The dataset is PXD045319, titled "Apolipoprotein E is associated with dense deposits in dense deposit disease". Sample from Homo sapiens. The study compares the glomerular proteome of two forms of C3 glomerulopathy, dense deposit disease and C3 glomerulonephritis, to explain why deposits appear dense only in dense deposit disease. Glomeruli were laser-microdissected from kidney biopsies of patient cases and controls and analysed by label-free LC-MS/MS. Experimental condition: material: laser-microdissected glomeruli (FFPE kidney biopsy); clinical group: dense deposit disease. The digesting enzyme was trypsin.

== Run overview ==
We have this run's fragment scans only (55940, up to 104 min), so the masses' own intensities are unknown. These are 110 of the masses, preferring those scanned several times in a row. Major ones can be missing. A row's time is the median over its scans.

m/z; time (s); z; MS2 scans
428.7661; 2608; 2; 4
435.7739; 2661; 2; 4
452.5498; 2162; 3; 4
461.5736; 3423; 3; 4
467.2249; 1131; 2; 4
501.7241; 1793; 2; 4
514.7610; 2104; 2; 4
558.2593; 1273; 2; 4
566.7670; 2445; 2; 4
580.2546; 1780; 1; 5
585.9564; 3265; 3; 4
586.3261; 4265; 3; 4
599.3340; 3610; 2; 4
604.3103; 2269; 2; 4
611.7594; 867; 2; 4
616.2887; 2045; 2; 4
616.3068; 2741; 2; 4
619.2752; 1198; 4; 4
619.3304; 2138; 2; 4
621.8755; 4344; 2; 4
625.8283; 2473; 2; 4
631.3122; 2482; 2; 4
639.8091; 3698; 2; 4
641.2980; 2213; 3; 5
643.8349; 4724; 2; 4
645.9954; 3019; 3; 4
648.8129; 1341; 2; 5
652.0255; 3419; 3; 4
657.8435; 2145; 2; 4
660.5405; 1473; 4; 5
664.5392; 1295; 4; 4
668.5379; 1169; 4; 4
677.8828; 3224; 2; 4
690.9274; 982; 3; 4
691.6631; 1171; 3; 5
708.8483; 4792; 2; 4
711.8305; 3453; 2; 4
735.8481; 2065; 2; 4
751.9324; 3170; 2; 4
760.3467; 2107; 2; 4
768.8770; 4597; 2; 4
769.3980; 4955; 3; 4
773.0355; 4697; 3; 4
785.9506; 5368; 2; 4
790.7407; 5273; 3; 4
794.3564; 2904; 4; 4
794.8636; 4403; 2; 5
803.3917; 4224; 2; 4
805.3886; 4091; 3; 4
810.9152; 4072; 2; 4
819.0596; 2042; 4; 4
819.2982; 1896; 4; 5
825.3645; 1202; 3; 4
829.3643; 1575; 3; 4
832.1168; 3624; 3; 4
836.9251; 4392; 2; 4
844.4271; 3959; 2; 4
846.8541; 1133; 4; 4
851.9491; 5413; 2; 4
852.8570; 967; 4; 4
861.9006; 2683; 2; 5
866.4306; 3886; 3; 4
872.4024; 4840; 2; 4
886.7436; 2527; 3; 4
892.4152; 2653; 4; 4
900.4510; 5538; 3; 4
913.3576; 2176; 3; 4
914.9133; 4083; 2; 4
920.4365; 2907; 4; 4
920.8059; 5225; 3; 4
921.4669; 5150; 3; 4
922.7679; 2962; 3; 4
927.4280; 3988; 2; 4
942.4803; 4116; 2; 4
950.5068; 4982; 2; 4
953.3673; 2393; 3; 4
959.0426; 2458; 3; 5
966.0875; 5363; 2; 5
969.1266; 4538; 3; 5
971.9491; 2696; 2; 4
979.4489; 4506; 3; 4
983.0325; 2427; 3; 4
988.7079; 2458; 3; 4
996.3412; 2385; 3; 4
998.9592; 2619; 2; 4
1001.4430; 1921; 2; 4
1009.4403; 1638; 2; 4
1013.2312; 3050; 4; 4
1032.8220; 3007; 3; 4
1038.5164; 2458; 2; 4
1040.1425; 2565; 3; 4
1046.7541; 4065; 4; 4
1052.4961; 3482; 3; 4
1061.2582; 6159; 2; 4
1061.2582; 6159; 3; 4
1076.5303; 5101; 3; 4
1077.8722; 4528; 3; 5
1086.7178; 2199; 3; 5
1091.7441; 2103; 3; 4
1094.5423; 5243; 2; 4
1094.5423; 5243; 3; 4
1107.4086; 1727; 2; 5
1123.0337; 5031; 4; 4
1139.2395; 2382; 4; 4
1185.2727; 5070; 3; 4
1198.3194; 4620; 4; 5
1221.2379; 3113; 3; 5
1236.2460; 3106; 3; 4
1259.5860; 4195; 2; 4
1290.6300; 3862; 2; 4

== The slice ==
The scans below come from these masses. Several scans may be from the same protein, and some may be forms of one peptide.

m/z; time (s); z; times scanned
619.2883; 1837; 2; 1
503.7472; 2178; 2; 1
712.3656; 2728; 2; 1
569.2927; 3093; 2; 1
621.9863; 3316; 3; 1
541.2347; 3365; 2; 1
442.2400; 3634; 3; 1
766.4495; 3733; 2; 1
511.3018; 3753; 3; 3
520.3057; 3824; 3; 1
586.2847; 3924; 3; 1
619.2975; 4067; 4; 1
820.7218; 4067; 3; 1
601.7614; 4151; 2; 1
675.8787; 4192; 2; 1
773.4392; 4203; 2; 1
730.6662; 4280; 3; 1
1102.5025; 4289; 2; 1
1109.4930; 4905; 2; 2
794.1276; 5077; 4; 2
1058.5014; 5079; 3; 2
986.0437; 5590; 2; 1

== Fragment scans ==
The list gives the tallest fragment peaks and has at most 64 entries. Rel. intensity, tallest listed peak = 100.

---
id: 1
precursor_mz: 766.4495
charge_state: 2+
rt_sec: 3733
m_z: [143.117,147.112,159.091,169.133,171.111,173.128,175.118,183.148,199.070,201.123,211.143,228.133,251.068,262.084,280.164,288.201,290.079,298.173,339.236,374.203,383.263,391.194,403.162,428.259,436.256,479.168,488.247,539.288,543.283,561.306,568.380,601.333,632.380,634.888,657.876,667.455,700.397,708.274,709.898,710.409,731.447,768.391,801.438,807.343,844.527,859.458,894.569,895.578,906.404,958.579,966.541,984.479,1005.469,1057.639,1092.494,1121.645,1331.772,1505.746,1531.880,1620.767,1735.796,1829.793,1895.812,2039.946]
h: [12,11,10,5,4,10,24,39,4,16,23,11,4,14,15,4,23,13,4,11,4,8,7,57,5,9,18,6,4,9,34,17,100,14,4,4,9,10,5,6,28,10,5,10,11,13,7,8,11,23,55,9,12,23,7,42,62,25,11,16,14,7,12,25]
Explained peaks:
m/z 147.11: y1
m/z 173.13: a2
m/z 201.12: b2
m/z 280.16: b3-H2O
m/z 298.17: b3
m/z 339.24: PVK[Methyl] internal
m/z 374.20: PIY internal
m/z 391.19: IYN internal
m/z 436.26: y3
m/z 488.25: PIYN internal
m/z 568.38: y5-CH4SO
m/z 601.33: PIYNL internal
m/z 632.38: y5
m/z 657.88: y11-NH3++
m/z 700.40: PIYNLV internal
m/z 709.90: y12++
m/z 731.45: y6
m/z 801.44: b7
m/z 844.53: y7
m/z 894.57: y8-CH4SO
m/z 895.58: y8-CH4SO iso1
m/z 958.58: y8
m/z 1057.64: y9-CH4SO
m/z 1121.65: y9
m/z 1331.77: y11
m/z 1531.88: precursor
Rank 1: LSPIYNLVPVK[Methyl]M[Oxidation]K
Reliability: leaning, 75%
Alternative assignments: LSPIYNLVPVKM[Oxidation]K[Methyl] [doubtful, 15%]
Positional isomers that this scan does not fully resolve.

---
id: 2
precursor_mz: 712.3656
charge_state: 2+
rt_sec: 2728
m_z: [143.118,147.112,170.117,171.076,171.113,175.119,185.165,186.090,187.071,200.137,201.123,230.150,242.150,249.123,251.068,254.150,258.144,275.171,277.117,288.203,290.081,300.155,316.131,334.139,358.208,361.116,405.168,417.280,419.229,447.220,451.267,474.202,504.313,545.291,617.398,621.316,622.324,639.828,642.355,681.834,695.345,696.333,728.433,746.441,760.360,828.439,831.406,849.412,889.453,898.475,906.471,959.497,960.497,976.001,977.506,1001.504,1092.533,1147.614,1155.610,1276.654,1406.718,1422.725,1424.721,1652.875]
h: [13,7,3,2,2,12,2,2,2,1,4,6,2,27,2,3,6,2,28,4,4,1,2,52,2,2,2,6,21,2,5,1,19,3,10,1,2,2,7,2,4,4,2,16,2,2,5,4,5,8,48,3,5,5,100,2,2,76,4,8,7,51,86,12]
Explained peaks:
m/z 143.12: GI-CO internal
m/z 147.11: y1
m/z 171.11: GI internal
m/z 187.07: EG internal
m/z 201.12: IS internal
m/z 230.15: SK[Methyl] internal
m/z 242.15: GIA internal
m/z 249.12: a2
m/z 258.14: y2-NH3
m/z 275.17: y2
m/z 277.12: b2
m/z 290.08: C[Carbamidomethyl]E internal
m/z 300.16: EGI internal
m/z 316.13: b3-H2O
m/z 334.14: b3
m/z 358.21: SK[Methyl]Q internal
m/z 361.12: AC[Carbamidomethyl]E internal
m/z 417.28: y3
m/z 419.23: a4
m/z 447.22: b4
m/z 474.20: IAC[Carbamidomethyl]E internal
m/z 504.31: y4
m/z 617.40: y5
m/z 728.43: y6-H2O
m/z 746.44: y6
m/z 906.47: y7
m/z 959.50: y8-H2O
m/z 977.51: y8
m/z 1147.61: y10
m/z 1276.65: y11
Rank 1: FEGIAC[Carbamidomethyl]EISK[Methyl]QK
Reliability: fairly confident, 90%

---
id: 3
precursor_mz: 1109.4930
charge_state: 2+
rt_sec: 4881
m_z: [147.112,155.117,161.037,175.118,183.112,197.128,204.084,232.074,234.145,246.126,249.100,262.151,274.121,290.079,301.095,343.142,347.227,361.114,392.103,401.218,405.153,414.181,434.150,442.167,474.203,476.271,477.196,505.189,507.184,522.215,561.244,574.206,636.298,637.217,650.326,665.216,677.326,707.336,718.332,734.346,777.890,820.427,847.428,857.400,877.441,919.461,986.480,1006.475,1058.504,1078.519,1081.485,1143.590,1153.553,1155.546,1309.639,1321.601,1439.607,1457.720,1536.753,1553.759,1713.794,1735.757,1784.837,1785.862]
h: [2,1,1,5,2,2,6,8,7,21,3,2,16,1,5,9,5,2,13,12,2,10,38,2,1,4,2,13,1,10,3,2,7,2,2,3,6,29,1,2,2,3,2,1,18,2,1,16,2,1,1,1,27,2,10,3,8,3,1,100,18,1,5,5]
Explained peaks:
m/z 147.11: y1
m/z 232.07: C[Carbamidomethyl]A internal
m/z 234.15: y2
m/z 246.13: a2
m/z 274.12: b2
m/z 290.08: C[Carbamidomethyl]E internal
m/z 347.23: y3
m/z 361.11: AC[Carbamidomethyl]E internal
m/z 392.10: C[Carbamidomethyl]AC[Carbamidomethyl] internal
m/z 401.22: PFK[Formyl] internal
m/z 434.15: b3
m/z 474.20: IAC[Carbamidomethyl]E internal
m/z 476.27: y4
m/z 477.20: a4
m/z 505.19: b4
m/z 561.24: C[Carbamidomethyl]PFK[Formyl] internal
m/z 636.30: y5
m/z 665.22: b5
m/z 677.33: PFK[Formyl]FE internal
m/z 707.34: y6
m/z 734.35: PFK[Formyl]FEG internal
m/z 820.43: y7
m/z 857.40: y14++
m/z 877.44: y8
m/z 1006.48: y9
m/z 1153.55: y10
m/z 1309.64: y11
m/z 1553.76: y13
m/z 1713.79: y14
m/z 1784.84: y15
Rank 1: C[Carbamidomethyl]LC[Carbamidomethyl]AC[Carbamidomethyl]PFK[Formyl]FEGIAC[Carbamidomethyl]EISK
Reliability: fairly confident, 90%

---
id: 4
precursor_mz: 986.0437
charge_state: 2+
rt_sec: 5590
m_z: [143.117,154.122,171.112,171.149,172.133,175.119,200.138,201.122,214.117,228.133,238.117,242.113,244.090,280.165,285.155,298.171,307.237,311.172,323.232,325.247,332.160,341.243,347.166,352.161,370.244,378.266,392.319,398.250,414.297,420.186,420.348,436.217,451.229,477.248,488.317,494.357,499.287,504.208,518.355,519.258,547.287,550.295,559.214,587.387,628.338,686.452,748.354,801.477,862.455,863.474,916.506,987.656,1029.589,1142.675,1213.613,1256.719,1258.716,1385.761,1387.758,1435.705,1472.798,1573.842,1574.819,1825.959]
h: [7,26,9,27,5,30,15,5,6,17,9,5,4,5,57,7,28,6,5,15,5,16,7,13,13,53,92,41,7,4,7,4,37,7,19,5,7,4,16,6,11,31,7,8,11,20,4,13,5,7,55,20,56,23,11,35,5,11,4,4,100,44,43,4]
Explained peaks:
m/z 143.12: a2
m/z 171.11: b2
m/z 175.12: y1
m/z 200.14: NI-CO internal
m/z 201.12: SL internal
m/z 214.12: VN internal
m/z 228.13: NI internal
m/z 244.09: EN internal
m/z 285.16: b3
m/z 488.32: y4
m/z 499.29: b5
m/z 587.39: y5
m/z 686.45: y6
m/z 801.48: y7
m/z 916.51: y8
m/z 1029.59: y9
m/z 1142.68: y10
m/z 1256.72: y11
m/z 1385.76: y12
m/z 1472.80: y13
m/z 1573.84: y14
Rank 1: AVNITSENLIDDVVSLIR
Reliability: confident, 99%

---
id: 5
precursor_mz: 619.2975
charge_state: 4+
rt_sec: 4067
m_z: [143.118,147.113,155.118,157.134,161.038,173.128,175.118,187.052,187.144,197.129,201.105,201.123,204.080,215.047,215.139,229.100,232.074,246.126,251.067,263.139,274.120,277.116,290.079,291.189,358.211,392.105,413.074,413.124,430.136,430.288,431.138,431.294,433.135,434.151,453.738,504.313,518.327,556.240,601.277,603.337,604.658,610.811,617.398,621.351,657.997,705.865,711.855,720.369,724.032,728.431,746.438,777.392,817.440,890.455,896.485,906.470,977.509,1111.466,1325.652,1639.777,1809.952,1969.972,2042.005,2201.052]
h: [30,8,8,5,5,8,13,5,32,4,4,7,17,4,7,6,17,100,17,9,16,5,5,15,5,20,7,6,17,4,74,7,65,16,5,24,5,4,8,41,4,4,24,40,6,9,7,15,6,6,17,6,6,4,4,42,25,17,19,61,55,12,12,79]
Against scan 2, the neutral mass is about 1050.44 Da heavier. The peaks in common include that scan's y1, y4, y5, y6, y7 and y8.
Explained peaks:
m/z 147.11: y1
m/z 246.13: a2
m/z 274.12: b2
m/z 358.21: SK[Methyl]Q internal
m/z 392.11: C[Carbamidomethyl]AC[Carbamidomethyl] internal
m/z 434.15: b3
m/z 453.74: y7++
m/z 504.31: y4
m/z 617.40: y5
m/z 720.37: PFK[Methyl]FEG internal
m/z 728.43: y6-H2O
m/z 746.44: y6
m/z 906.47: y7
m/z 977.51: y8
m/z 1809.95: y15
m/z 1969.97: y16
m/z 2201.05: y18
Rank 1: C[Carbamidomethyl]LC[Carbamidomethyl]AC[Carbamidomethyl]PFK[Methyl]FEGIAC[Carbamidomethyl]EISK[Methyl]QK
Reliability: tentative, 55%
Alternative assignments: C[Carbamidomethyl]LC[Carbamidomethyl]AC[Carbamidomethyl]PFK[Methyl]FEGIAC[Carbamidomethyl]EISKQK[Methyl] [doubtful, 15%]; C[Carbamidomethyl]LC[Carbamidomethyl]AC[Carbamidomethyl]PFKFE[Methyl]GIAC[Carbamidomethyl]EISK[Methyl]QK [doubtful, 10%]
Positional isomers that this scan does not fully resolve.

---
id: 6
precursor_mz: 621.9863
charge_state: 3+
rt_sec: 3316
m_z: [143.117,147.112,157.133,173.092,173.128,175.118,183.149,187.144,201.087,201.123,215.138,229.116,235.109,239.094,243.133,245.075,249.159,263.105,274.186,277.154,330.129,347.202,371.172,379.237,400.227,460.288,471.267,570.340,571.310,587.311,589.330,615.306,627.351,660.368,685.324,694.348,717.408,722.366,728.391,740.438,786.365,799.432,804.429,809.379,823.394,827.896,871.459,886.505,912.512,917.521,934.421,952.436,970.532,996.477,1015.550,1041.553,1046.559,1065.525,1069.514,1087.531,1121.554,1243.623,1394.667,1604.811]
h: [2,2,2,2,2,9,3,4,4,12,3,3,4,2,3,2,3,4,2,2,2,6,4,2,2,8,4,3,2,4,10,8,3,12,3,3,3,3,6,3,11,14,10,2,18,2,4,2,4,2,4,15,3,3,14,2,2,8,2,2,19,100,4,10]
Explained peaks:
m/z 175.12: y1
m/z 347.20: y3
m/z 460.29: y4
m/z 571.31: y5-H2O
m/z 587.31: a5
m/z 589.33: y5
m/z 615.31: b5
m/z 660.37: y6
m/z 728.39: b6
m/z 799.43: b7
m/z 809.38: y14-NH3++
m/z 823.39: y7
m/z 912.51: b8
m/z 934.42: y8-H2O
m/z 952.44: y8
m/z 1041.55: b9
m/z 1065.53: y9
Rank 1: KTQEQLALEM[Dioxidation]AELTAR
Reliability: fairly confident, 90%

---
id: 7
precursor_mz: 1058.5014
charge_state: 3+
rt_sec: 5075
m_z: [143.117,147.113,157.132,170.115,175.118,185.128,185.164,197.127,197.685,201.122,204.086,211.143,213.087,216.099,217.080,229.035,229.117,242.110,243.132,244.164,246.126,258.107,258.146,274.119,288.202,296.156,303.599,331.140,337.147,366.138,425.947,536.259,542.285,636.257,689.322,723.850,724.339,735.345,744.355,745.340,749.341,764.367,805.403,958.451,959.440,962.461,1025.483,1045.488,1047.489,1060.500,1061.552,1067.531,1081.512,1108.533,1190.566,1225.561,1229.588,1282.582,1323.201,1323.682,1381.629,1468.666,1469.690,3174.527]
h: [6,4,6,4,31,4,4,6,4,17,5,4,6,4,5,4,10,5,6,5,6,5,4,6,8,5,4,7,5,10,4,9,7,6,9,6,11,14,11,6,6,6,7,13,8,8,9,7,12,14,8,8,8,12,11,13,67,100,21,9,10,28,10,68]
Explained peaks:
m/z 147.11: y1
m/z 157.13: LA-CO internal
m/z 185.13: LA internal
m/z 201.12: SL internal
m/z 217.08: SE internal
m/z 229.12: LD internal
m/z 243.13: EI internal
m/z 246.13: a2
m/z 258.11: GAE internal
m/z 274.12: b2
m/z 331.14: b3
m/z 636.26: y5
m/z 744.36: b6
m/z 764.37: y6
m/z 958.45: b8
m/z 1025.48: y8
m/z 1045.49: b9
m/z 1108.53: y20++
m/z 1225.56: y10
m/z 1229.59: b11
m/z 1282.58: y11
m/z 1381.63: y12
m/z 1468.67: y13
Rank 1: C[Carbamidomethyl]LGYHLDVSLAFSEISVGAEFNKDDC[Carbamidomethyl]VK
Reliability: confident, 99%

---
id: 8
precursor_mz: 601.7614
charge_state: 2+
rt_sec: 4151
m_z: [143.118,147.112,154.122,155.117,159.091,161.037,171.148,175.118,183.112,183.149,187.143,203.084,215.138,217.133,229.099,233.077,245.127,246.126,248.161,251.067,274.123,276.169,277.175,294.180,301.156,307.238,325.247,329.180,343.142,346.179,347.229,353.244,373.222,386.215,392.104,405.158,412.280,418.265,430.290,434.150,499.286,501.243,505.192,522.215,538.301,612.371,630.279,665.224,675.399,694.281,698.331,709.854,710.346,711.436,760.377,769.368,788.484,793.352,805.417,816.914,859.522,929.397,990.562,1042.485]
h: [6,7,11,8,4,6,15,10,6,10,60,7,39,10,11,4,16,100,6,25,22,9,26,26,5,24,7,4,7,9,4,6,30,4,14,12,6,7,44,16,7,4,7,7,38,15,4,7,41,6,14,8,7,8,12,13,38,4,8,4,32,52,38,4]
Against scan 3, this peptide measures about 1015.46 Da lighter. Recurring here: scan 3's b2, b3, b4 and b5. Shifted by that mass: that scan's y11 to 294.18 (y2 here), y13 to 538.30 (y4 here), y14 to 698.33 (y5 here), y15 to 769.37 (y6 here).
Explained peaks:
m/z 246.13: a2
m/z 274.12: b2
m/z 276.17: y2-H2O
m/z 294.18: y2
m/z 373.22: PFK internal
m/z 392.10: C[Carbamidomethyl]AC[Carbamidomethyl] internal
m/z 405.16: C[Carbamidomethyl]PF internal
m/z 434.15: b3
m/z 505.19: b4
m/z 538.30: y4
m/z 665.22: b5
m/z 698.33: y5
m/z 769.37: y6
m/z 929.40: y7
m/z 1042.49: y8
Rank 1: C[Carbamidomethyl]LC[Carbamidomethyl]AC[Carbamidomethyl]PFKF
Reliability: confident, 99%

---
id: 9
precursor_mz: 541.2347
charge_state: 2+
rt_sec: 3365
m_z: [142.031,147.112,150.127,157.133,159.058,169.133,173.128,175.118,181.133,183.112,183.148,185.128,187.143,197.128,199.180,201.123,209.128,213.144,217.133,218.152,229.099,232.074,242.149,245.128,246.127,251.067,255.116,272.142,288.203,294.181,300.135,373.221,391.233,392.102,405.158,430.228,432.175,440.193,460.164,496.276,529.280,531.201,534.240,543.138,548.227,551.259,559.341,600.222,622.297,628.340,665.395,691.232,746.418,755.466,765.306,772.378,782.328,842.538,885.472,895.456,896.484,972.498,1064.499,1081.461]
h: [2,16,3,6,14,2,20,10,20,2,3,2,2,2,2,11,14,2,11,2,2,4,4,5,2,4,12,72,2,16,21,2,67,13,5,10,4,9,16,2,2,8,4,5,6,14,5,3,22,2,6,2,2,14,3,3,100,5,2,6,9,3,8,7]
Explained peaks:
m/z 147.11: y1
m/z 159.06: a1
m/z 217.13: PF-CO internal
m/z 232.07: C[Carbamidomethyl]A internal
m/z 245.13: PF internal
m/z 272.14: a2
m/z 294.18: y2
m/z 300.14: b2
m/z 373.22: y3-H2O
m/z 391.23: y3
m/z 392.10: C[Carbamidomethyl]AC[Carbamidomethyl] internal
m/z 405.16: C[Carbamidomethyl]PF internal
m/z 432.18: a3
m/z 460.16: b3
m/z 531.20: b4
m/z 534.24: y4-NH3
m/z 551.26: y4
m/z 622.30: y5
m/z 691.23: b5
m/z 765.31: y6-NH3
m/z 782.33: y6
m/z 1081.46: precursor
Rank 1: [Delta:H(2)C(2)]-C[Carbamidomethyl]LC[Carbamidomethyl]AC[Carbamidomethyl]PFK
Reliability: fairly confident, 90%

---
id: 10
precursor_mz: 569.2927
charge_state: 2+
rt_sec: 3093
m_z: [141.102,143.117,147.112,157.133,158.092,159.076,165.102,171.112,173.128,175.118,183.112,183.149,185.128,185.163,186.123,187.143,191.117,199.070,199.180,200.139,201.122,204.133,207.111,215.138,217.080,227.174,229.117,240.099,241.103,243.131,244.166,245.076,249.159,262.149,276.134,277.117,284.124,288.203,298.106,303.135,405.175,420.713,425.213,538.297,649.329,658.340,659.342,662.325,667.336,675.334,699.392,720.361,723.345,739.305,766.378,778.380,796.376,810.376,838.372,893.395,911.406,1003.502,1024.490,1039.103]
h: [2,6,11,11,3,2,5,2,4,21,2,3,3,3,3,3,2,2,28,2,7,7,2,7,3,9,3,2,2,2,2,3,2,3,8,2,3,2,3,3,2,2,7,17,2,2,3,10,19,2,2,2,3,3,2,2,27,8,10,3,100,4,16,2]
Explained peaks:
m/z 158.09: y1-NH3
m/z 175.12: y1
m/z 199.18: a2
m/z 201.12: LD-CO internal
m/z 215.14: EL-CO internal
m/z 217.08: DE-CO internal
m/z 227.17: b2
m/z 229.12: LD internal
m/z 243.13: EL internal
m/z 245.08: DE internal
m/z 262.15: y2
m/z 425.21: y3
m/z 538.30: y4
m/z 649.33: y5-H2O
m/z 667.34: y5
m/z 796.38: y6
m/z 893.40: y7-H2O
m/z 911.41: y7
m/z 1024.49: y8
Rank 1: LLDEELYSR
Reliability: confident, 99%

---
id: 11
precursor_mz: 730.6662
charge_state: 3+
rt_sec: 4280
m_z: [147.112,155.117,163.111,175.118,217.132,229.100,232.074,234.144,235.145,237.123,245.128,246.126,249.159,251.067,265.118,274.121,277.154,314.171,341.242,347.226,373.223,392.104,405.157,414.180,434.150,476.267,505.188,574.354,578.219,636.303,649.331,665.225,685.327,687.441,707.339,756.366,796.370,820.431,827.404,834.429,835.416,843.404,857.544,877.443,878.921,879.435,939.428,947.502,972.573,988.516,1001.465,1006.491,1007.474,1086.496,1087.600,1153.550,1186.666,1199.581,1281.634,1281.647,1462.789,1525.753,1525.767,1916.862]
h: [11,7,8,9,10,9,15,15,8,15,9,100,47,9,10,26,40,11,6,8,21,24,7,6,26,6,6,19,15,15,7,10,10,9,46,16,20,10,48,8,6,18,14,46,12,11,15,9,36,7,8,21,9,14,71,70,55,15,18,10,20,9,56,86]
Against scan 3, this peptide measures about 27.99 Da lighter. The peaks in common include scan 3's y3, y4, y5, y6, y7, y8, y9 and y10. Shifted by that mass, divided by the ion's charge: scan 3's y11 to 1281.65, y13 to 1525.77, y14++ to 843.40.
Explained peaks:
m/z 147.11: y1
m/z 217.13: PF-CO internal
m/z 232.07: C[Carbamidomethyl]A internal
m/z 234.14: y2
m/z 245.13: PF internal
m/z 246.13: a2
m/z 274.12: b2
m/z 347.23: y3
m/z 373.22: PFK internal
m/z 392.10: C[Carbamidomethyl]AC[Carbamidomethyl] internal
m/z 405.16: C[Carbamidomethyl]PF internal
m/z 434.15: b3
m/z 476.27: y4
m/z 505.19: b4
m/z 636.30: y5
m/z 649.33: PFKFE internal
m/z 665.23: b5
m/z 707.34: y6
m/z 820.43: y7
m/z 843.40: y14++
m/z 877.44: y8
m/z 878.92: y15++
m/z 1006.49: y9
m/z 1153.55: y10
m/z 1281.65: y11
m/z 1525.77: y13
m/z 1916.86: y16
Rank 1: C[Carbamidomethyl]LC[Carbamidomethyl]AC[Carbamidomethyl]PFKFEGIAC[Carbamidomethyl]EISK
Reliability: confident, 99%

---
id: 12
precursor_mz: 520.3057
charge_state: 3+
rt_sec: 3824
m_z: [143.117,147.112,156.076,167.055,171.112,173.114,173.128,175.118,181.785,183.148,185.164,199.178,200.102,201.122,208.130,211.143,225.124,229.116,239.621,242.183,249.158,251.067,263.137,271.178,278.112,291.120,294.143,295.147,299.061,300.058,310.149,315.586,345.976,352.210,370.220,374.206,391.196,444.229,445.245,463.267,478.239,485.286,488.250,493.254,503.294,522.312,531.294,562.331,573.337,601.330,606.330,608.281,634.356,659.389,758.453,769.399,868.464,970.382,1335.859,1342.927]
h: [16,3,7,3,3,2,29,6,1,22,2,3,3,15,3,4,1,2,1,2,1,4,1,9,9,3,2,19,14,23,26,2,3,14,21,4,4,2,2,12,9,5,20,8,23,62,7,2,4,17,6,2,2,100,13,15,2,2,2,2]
Explained peaks:
m/z 147.11: y1
m/z 173.13: a2
m/z 201.12: b2
m/z 374.21: PIY internal
m/z 391.20: IYN internal
m/z 463.27: y3
m/z 488.25: PIYN internal
m/z 562.33: y4
m/z 601.33: PIYNL internal
m/z 659.39: y5
m/z 758.45: y6
Rank 1: LSPIYNLVPVK[Carbamidomethyl]MK
Reliability: tentative, 60%
Alternative assignments: LSPIYNLVPVKM[Carbamidomethyl]K [doubtful, 15%]
Positional isomers that this scan does not fully resolve.

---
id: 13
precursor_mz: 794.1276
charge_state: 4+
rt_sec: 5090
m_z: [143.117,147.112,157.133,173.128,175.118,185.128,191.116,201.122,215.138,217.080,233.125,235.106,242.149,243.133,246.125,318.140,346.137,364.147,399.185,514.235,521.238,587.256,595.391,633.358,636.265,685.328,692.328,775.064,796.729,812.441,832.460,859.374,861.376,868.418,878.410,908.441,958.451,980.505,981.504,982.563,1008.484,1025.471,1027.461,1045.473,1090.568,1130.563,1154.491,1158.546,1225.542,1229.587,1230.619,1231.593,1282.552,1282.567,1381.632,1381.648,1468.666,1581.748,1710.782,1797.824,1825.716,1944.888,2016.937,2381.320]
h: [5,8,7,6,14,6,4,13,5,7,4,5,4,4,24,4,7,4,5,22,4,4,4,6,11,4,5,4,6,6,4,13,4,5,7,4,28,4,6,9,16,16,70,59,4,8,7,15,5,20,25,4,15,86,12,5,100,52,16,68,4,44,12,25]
The same neutral mass as scan 7, at another charge and at about the same time. Shared peaks include that scan's b11, y1, y5, y8, y10, y11, y12 and y13.
Explained peaks:
m/z 147.11: y1
m/z 157.13: LA-CO internal
m/z 173.13: SL-CO internal
m/z 185.13: LA internal
m/z 201.12: SL internal
m/z 215.14: EI-CO internal
m/z 217.08: SE internal
m/z 235.11: FS internal
m/z 243.13: EI internal
m/z 246.13: a2
m/z 346.14: FSE-H2O internal
m/z 364.15: FSE internal
m/z 514.24: b9-H2O++
m/z 521.24: y4
m/z 636.27: y5
m/z 859.37: b7
m/z 861.38: y7-NH3
m/z 878.41: y7
m/z 958.45: b8
m/z 1008.48: y18++
m/z 1025.47: y8
m/z 1027.46: b9-H2O
m/z 1045.47: b9
m/z 1130.56: a10
m/z 1158.55: b10
m/z 1225.54: y10
m/z 1229.59: b11
m/z 1282.57: y11
m/z 1381.65: y12
m/z 1468.67: y13
m/z 1581.75: y14
m/z 1710.78: y15
m/z 1797.82: y16
m/z 1944.89: y17
Rank 1: C[Carbamidomethyl]LGYHLDVSLAFSEISVGAEFNKDDC[Carbamidomethyl]VK
Reliability: confident, 99%

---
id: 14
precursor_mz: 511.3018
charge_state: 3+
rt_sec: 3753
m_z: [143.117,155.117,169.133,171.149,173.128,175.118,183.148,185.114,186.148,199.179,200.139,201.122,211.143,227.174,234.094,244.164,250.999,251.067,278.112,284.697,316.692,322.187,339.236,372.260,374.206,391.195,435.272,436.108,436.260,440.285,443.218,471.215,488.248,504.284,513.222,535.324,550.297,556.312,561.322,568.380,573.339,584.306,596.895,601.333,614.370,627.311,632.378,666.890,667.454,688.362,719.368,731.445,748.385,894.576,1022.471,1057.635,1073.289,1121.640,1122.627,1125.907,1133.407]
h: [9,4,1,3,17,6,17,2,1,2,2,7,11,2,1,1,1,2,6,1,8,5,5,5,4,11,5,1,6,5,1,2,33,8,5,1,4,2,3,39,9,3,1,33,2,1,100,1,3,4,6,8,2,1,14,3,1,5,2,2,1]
Explained peaks:
m/z 173.13: a2
m/z 201.12: b2
m/z 316.69: y5++
m/z 339.24: PVK[Methyl] internal
m/z 372.26: y3-CH4SO
m/z 374.21: PIY internal
m/z 391.20: IYN internal
m/z 436.26: y3
m/z 488.25: PIYN internal
m/z 535.32: y4
m/z 556.31: b5-H2O
m/z 561.32: y9++
m/z 568.38: y5-CH4SO
m/z 601.33: PIYNL internal
m/z 632.38: y5
m/z 688.36: b6
m/z 731.45: y6
m/z 894.58: y8-CH4SO
m/z 1057.64: y9-CH4SO
m/z 1121.64: y9
Rank 1: LSPIYNLVPVK[Methyl]M[Oxidation]K
Reliability: leaning, 70%
Alternative assignments: LSPIYNLVPVKM[Oxidation]K[Methyl] [doubtful, 20%]
Positional isomers that this scan does not fully resolve.

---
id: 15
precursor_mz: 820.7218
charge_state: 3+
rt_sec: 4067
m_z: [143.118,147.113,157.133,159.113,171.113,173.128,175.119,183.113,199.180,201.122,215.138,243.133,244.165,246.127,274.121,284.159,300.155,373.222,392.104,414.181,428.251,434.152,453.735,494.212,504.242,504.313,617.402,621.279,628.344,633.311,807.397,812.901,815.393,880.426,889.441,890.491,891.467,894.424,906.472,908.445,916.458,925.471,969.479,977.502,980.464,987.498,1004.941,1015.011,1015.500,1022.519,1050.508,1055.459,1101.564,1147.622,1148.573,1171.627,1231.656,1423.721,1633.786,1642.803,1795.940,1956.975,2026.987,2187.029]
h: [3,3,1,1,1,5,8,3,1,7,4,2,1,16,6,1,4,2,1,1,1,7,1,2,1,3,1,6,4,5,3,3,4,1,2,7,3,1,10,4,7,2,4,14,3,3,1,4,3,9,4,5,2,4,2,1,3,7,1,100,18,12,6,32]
Compared with scan 2, this peptide measures about 1036.43 Da heavier. The peaks in common include scan 2's y1, y4, y5, y7, y8 and y10.
Explained peaks:
m/z 147.11: y1
m/z 246.13: a2
m/z 274.12: b2
m/z 300.16: EGI internal
m/z 373.22: PFK internal
m/z 392.10: C[Carbamidomethyl]AC[Carbamidomethyl] internal
m/z 434.15: b3
m/z 453.74: y7++
m/z 504.31: y4
m/z 617.40: y5
m/z 889.44: y7-NH3
m/z 906.47: y7
m/z 969.48: y16-H2O++
m/z 977.50: y8
m/z 1147.62: y10
m/z 1423.72: y12
m/z 1795.94: y15
m/z 2026.99: y17
m/z 2187.03: y18
Rank 1: C[Carbamidomethyl]LC[Carbamidomethyl]AC[Carbamidomethyl]PFKFEGIAC[Carbamidomethyl]EISK[Methyl]QK
Reliability: leaning, 80%
Alternative assignments: C[Carbamidomethyl]LC[Carbamidomethyl]AC[Carbamidomethyl]PFKFEGIAC[Carbamidomethyl]EISKQK[Methyl] [doubtful, 5%]
Positional isomers that this scan does not fully resolve.

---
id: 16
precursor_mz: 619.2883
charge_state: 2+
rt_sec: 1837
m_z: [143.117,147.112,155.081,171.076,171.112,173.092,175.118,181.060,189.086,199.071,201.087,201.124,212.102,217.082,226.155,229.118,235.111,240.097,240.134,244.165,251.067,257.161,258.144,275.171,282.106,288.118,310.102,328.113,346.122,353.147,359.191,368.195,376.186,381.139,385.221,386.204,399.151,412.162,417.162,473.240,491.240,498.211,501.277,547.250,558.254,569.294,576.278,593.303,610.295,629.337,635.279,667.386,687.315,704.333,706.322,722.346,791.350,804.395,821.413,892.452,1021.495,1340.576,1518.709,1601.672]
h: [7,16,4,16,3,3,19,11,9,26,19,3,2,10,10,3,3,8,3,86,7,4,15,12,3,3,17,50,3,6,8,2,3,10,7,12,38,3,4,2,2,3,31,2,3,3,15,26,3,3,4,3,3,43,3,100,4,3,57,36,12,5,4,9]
Explained peaks:
m/z 143.12: AV-CO internal
m/z 147.11: y1
m/z 171.11: AV internal
m/z 173.09: EA-CO internal
m/z 189.09: a2
m/z 199.07: b2-H2O
m/z 201.09: EA internal
m/z 201.12: VE-CO internal
m/z 217.08: b2
m/z 229.12: VE internal
m/z 257.16: y2-H2O
m/z 258.14: y2-NH3
m/z 275.17: y2
m/z 288.12: SEA internal
m/z 328.11: b3-H2O
m/z 346.12: b3
m/z 385.22: y3-H2O
m/z 386.20: y3-NH3
m/z 399.15: b4-H2O
m/z 417.16: b4
m/z 547.25: VEW[Trp->Kynurenin]Q internal
m/z 576.28: y4-NH3
m/z 593.30: y4
m/z 704.33: y5-H2O
m/z 722.35: y5
m/z 804.40: y6-NH3
m/z 821.41: y6
m/z 892.45: y7
m/z 1021.50: y8
Rank 1: ESEAVEW[Trp->Kynurenin]QQK
Reliability: fairly confident, 90%

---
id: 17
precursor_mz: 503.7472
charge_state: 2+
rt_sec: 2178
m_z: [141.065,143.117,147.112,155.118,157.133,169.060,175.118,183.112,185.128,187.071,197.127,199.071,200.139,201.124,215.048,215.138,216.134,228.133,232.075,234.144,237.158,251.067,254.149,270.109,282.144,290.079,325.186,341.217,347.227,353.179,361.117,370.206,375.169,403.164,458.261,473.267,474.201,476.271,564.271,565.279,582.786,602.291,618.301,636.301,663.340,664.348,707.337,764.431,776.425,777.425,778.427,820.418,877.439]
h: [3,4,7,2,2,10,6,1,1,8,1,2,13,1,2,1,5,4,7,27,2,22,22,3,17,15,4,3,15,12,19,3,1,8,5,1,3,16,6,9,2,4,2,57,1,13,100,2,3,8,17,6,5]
Relative to scan 11, this peptide measures about 1183.50 Da lighter. Shared peaks include that scan's y1, y2, y3, y4, y5, y6, y7 and y8.
Explained peaks:
m/z 147.11: y1
m/z 157.13: IA-CO internal
m/z 169.06: b2-H2O
m/z 183.11: IS-H2O internal
m/z 185.13: IA internal
m/z 187.07: b2
m/z 201.12: IS internal
m/z 216.13: y2-H2O
m/z 232.08: AC[Carbamidomethyl] internal
m/z 234.14: y2
m/z 282.14: b3-H2O
m/z 290.08: C[Carbamidomethyl]E internal
m/z 347.23: y3
m/z 353.18: b4-H2O
m/z 361.12: AC[Carbamidomethyl]E internal
m/z 403.16: C[Carbamidomethyl]EI internal
m/z 458.26: y4-H2O
m/z 474.20: IAC[Carbamidomethyl]E internal
m/z 476.27: y4
m/z 636.30: y5
m/z 707.34: y6
m/z 820.42: y7
m/z 877.44: y8
Rank 1: EGIAC[Carbamidomethyl]EISK
Reliability: confident, 99%

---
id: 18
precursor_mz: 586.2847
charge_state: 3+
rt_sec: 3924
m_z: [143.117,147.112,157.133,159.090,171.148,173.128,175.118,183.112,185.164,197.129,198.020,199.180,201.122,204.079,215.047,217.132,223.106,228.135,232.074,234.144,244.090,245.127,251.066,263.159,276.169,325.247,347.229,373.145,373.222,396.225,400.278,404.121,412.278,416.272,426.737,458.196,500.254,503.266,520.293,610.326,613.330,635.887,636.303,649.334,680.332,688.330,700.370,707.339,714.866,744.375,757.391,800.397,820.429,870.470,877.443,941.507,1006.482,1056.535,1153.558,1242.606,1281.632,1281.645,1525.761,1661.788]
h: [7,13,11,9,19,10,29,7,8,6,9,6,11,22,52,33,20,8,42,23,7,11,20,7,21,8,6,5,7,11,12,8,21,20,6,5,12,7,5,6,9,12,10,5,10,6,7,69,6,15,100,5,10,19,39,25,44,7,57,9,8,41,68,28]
Against scan 11, this peptide measures about 433.14 Da lighter. The peaks in common include scan 11's y5, y6, y7, y8, y9, y10, y11 and y13. Moved by the same mass: scan 11's b5 to 232.07 (b2 here).
Explained peaks:
m/z 147.11: y1
m/z 204.08: a2
m/z 232.07: b2
m/z 234.14: y2
m/z 347.23: y3
m/z 373.22: PFK internal
m/z 520.29: PFKF internal
m/z 636.30: y5
m/z 649.33: PFKFE internal
m/z 707.34: y6
m/z 714.87: y12++
m/z 820.43: y7
m/z 877.44: y8
m/z 1006.48: y9
m/z 1153.56: y10
m/z 1281.65: y11
m/z 1525.76: y13
Rank 1: AC[Carbamidomethyl]PFKFEGIAC[Carbamidomethyl]EISK
Reliability: confident, 99%

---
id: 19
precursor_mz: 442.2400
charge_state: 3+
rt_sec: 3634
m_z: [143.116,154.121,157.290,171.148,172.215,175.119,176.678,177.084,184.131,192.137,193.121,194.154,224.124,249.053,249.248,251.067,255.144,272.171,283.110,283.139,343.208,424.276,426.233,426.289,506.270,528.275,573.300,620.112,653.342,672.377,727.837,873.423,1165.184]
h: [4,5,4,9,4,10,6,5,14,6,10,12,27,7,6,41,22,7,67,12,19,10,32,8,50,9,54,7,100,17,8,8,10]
Explained peaks:
m/z 175.12: y1
m/z 255.14: y2-NH3
m/z 272.17: y2
m/z 343.21: y3
m/z 426.23: b4
m/z 506.27: y4
m/z 573.30: b5
m/z 653.34: y5
m/z 672.38: b6
Rank 1: K[Methyl]APDFVFYAPR
Reliability: fairly confident, 85%

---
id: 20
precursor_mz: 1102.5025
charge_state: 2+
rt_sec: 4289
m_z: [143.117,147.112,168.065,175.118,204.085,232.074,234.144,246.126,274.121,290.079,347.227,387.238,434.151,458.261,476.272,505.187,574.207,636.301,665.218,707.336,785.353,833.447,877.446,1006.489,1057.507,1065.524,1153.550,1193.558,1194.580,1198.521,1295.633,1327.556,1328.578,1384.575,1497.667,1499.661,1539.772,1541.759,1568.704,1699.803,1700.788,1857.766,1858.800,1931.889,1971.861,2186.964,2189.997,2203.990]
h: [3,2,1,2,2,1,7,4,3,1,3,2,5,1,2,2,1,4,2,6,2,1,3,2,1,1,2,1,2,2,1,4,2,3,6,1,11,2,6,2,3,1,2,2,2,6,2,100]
Against scan 11, the neutral mass is about 14.01 Da heavier. The peaks in common include that scan's y2, y3, y4, y5, y6, y8, y9 and y10. Moved by the same mass: that scan's y13 to 1539.77.
Explained peaks:
m/z 147.11: y1
m/z 234.14: y2
m/z 246.13: a2
m/z 274.12: b2
m/z 347.23: y3
m/z 387.24: PFK[Methyl] internal
m/z 434.15: b3
m/z 458.26: y4-H2O
m/z 476.27: y4
m/z 505.19: b4
m/z 636.30: y5
m/z 665.22: b5
m/z 707.34: y6
m/z 877.45: y8
m/z 1006.49: y9
m/z 1153.55: y10
m/z 1198.52: b9
m/z 1327.56: b10
m/z 1384.58: b11
m/z 1497.67: b12
m/z 1539.77: y13
m/z 1568.70: b13
m/z 1699.80: y14
m/z 1857.77: b15
m/z 2203.99: precursor
Rank 1: C[Carbamidomethyl]LC[Carbamidomethyl]AC[Carbamidomethyl]PFK[Methyl]FEGIAC[Carbamidomethyl]EISK
Reliability: fairly confident, 85%

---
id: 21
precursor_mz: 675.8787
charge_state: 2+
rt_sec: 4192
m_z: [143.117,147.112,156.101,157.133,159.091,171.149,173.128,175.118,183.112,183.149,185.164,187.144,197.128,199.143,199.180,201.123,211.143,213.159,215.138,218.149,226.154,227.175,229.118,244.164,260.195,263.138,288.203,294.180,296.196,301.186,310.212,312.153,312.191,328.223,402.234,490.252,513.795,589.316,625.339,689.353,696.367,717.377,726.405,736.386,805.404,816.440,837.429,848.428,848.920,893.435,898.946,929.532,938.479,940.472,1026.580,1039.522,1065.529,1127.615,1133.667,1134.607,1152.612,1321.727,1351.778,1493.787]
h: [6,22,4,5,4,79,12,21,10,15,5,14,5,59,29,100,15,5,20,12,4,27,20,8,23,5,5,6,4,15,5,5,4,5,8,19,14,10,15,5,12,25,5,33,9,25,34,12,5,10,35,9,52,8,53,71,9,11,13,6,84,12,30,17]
Explained peaks:
m/z 147.11: y1
m/z 171.15: a2
m/z 199.14: b2
m/z 260.20: y2
m/z 490.25: y4
m/z 589.32: y5
m/z 736.39: y6
m/z 837.43: y7
m/z 938.48: y8
m/z 1039.52: y9
m/z 1134.61: y10-H2O
m/z 1152.61: y10
Rank 1: VVLTTTFVDDIK
Reliability: confident, 99%

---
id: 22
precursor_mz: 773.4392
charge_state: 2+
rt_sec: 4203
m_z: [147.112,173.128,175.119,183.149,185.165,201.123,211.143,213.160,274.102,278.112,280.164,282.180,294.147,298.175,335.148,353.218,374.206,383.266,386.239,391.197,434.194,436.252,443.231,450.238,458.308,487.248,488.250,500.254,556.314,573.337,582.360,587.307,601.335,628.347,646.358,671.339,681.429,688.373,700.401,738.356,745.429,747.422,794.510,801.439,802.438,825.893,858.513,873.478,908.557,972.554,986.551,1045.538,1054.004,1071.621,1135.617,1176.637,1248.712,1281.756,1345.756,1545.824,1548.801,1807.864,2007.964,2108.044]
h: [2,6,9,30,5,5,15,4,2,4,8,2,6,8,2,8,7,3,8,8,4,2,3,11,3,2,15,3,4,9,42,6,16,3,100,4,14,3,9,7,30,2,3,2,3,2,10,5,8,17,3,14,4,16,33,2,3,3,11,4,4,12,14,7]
Explained peaks:
m/z 147.11: y1
m/z 173.13: a2
m/z 183.15: PI-CO internal
m/z 185.17: LV-CO internal
m/z 201.12: b2
m/z 211.14: PI internal
m/z 213.16: LV internal
m/z 278.11: YN internal
m/z 280.16: b3-H2O
m/z 294.15: y2
m/z 298.18: b3
m/z 353.22: PVK[Formyl] internal
m/z 374.21: PIY internal
m/z 386.24: y3-CH4SO
m/z 391.20: IYN internal
m/z 450.24: y3
m/z 488.25: PIYN internal
m/z 500.25: PVK[Formyl]M[Oxidation] internal
m/z 556.31: b5-H2O
m/z 582.36: y5-CH4SO
m/z 601.34: PIYNL internal
m/z 646.36: y5
m/z 671.34: b6-NH3
m/z 681.43: y6-CH4SO
m/z 688.37: b6
m/z 700.40: PIYNLV internal
m/z 745.43: y6
m/z 794.51: y7-CH4SO
m/z 801.44: b7
m/z 858.51: y7
m/z 908.56: y8-CH4SO
m/z 972.55: y8
m/z 1071.62: y9-CH4SO
m/z 1135.62: y9
m/z 1248.71: y10
m/z 1281.76: y11-CH4SO
m/z 1345.76: y11
Rank 1: LSPIYNLVPVK[Formyl]M[Oxidation]K
Reliability: fairly confident, 90%

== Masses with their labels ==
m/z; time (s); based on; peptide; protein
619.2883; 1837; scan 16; ESEAVEW[Trp->Kynurenin]QQK; MSN
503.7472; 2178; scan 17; EGIAC[Carbamidomethyl]EISK; C9
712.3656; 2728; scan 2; FEGIAC[Carbamidomethyl]EISK[Methyl]QK; C9
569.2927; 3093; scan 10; LLDEELYSR; UBA7
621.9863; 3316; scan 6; KTQEQLALEM[Dioxidation]AELTAR; MSN
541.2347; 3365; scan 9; [Delta:H(2)C(2)]-C[Carbamidomethyl]LC[Carbamidomethyl]AC[Carbamidomethyl]PFK; C9
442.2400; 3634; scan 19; K[Methyl]APDFVFYAPR; MSN (or a close relative)
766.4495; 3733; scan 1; LSPIYNLVPVK[Methyl]M[Oxidation]K (site uncertain); C9
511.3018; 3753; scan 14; LSPIYNLVPVK[Methyl]M[Oxidation]K (site uncertain); C9
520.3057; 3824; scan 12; LSPIYNLVPVK[Carbamidomethyl]MK (uncertain); C9, if the peptide is right
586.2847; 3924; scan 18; AC[Carbamidomethyl]PFKFEGIAC[Carbamidomethyl]EISK; C9
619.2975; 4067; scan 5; C[Carbamidomethyl]LC[Carbamidomethyl]AC[Carbamidomethyl]PFK[Methyl]FEGIAC[Carbamidomethyl]EISK[Methyl]QK (uncertain); C9, if the peptide is right
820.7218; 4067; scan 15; C[Carbamidomethyl]LC[Carbamidomethyl]AC[Carbamidomethyl]PFKFEGIAC[Carbamidomethyl]EISK[Methyl]QK (site uncertain); C9
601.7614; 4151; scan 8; C[Carbamidomethyl]LC[Carbamidomethyl]AC[Carbamidomethyl]PFKF; C9
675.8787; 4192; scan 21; VVLTTTFVDDIK; C9
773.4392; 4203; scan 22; LSPIYNLVPVK[Formyl]M[Oxidation]K; C9
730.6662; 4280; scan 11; C[Carbamidomethyl]LC[Carbamidomethyl]AC[Carbamidomethyl]PFKFEGIAC[Carbamidomethyl]EISK; C9
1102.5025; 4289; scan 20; C[Carbamidomethyl]LC[Carbamidomethyl]AC[Carbamidomethyl]PFK[Methyl]FEGIAC[Carbamidomethyl]EISK; C9
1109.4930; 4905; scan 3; C[Carbamidomethyl]LC[Carbamidomethyl]AC[Carbamidomethyl]PFK[Formyl]FEGIAC[Carbamidomethyl]EISK; C9
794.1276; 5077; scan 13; C[Carbamidomethyl]LGYHLDVSLAFSEISVGAEFNKDDC[Carbamidomethyl]VK; C9
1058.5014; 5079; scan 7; C[Carbamidomethyl]LGYHLDVSLAFSEISVGAEFNKDDC[Carbamidomethyl]VK; C9
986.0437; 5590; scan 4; AVNITSENLIDDVVSLIR; C9

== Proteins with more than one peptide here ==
- Scans 1, 2, 3, 4, 7, 8, 9, 11, 13, 14, 15, 17, 18, 20, 21 and 22: 11 peptides of Complement component C9 (C9, P02748). These scans cover residues 313-324, 380-407, 413-430, 473-485 and 526-545 of its 559 residues. Scans 5 and 12 may belong here too.
- Scans 6, 16 and 19: 3 peptides of Moesin (MSN, P26038). These scans cover residues 263-273, 412-427 and 439-448 of its 577 residues. 1 of the peptides could also come from a close relative.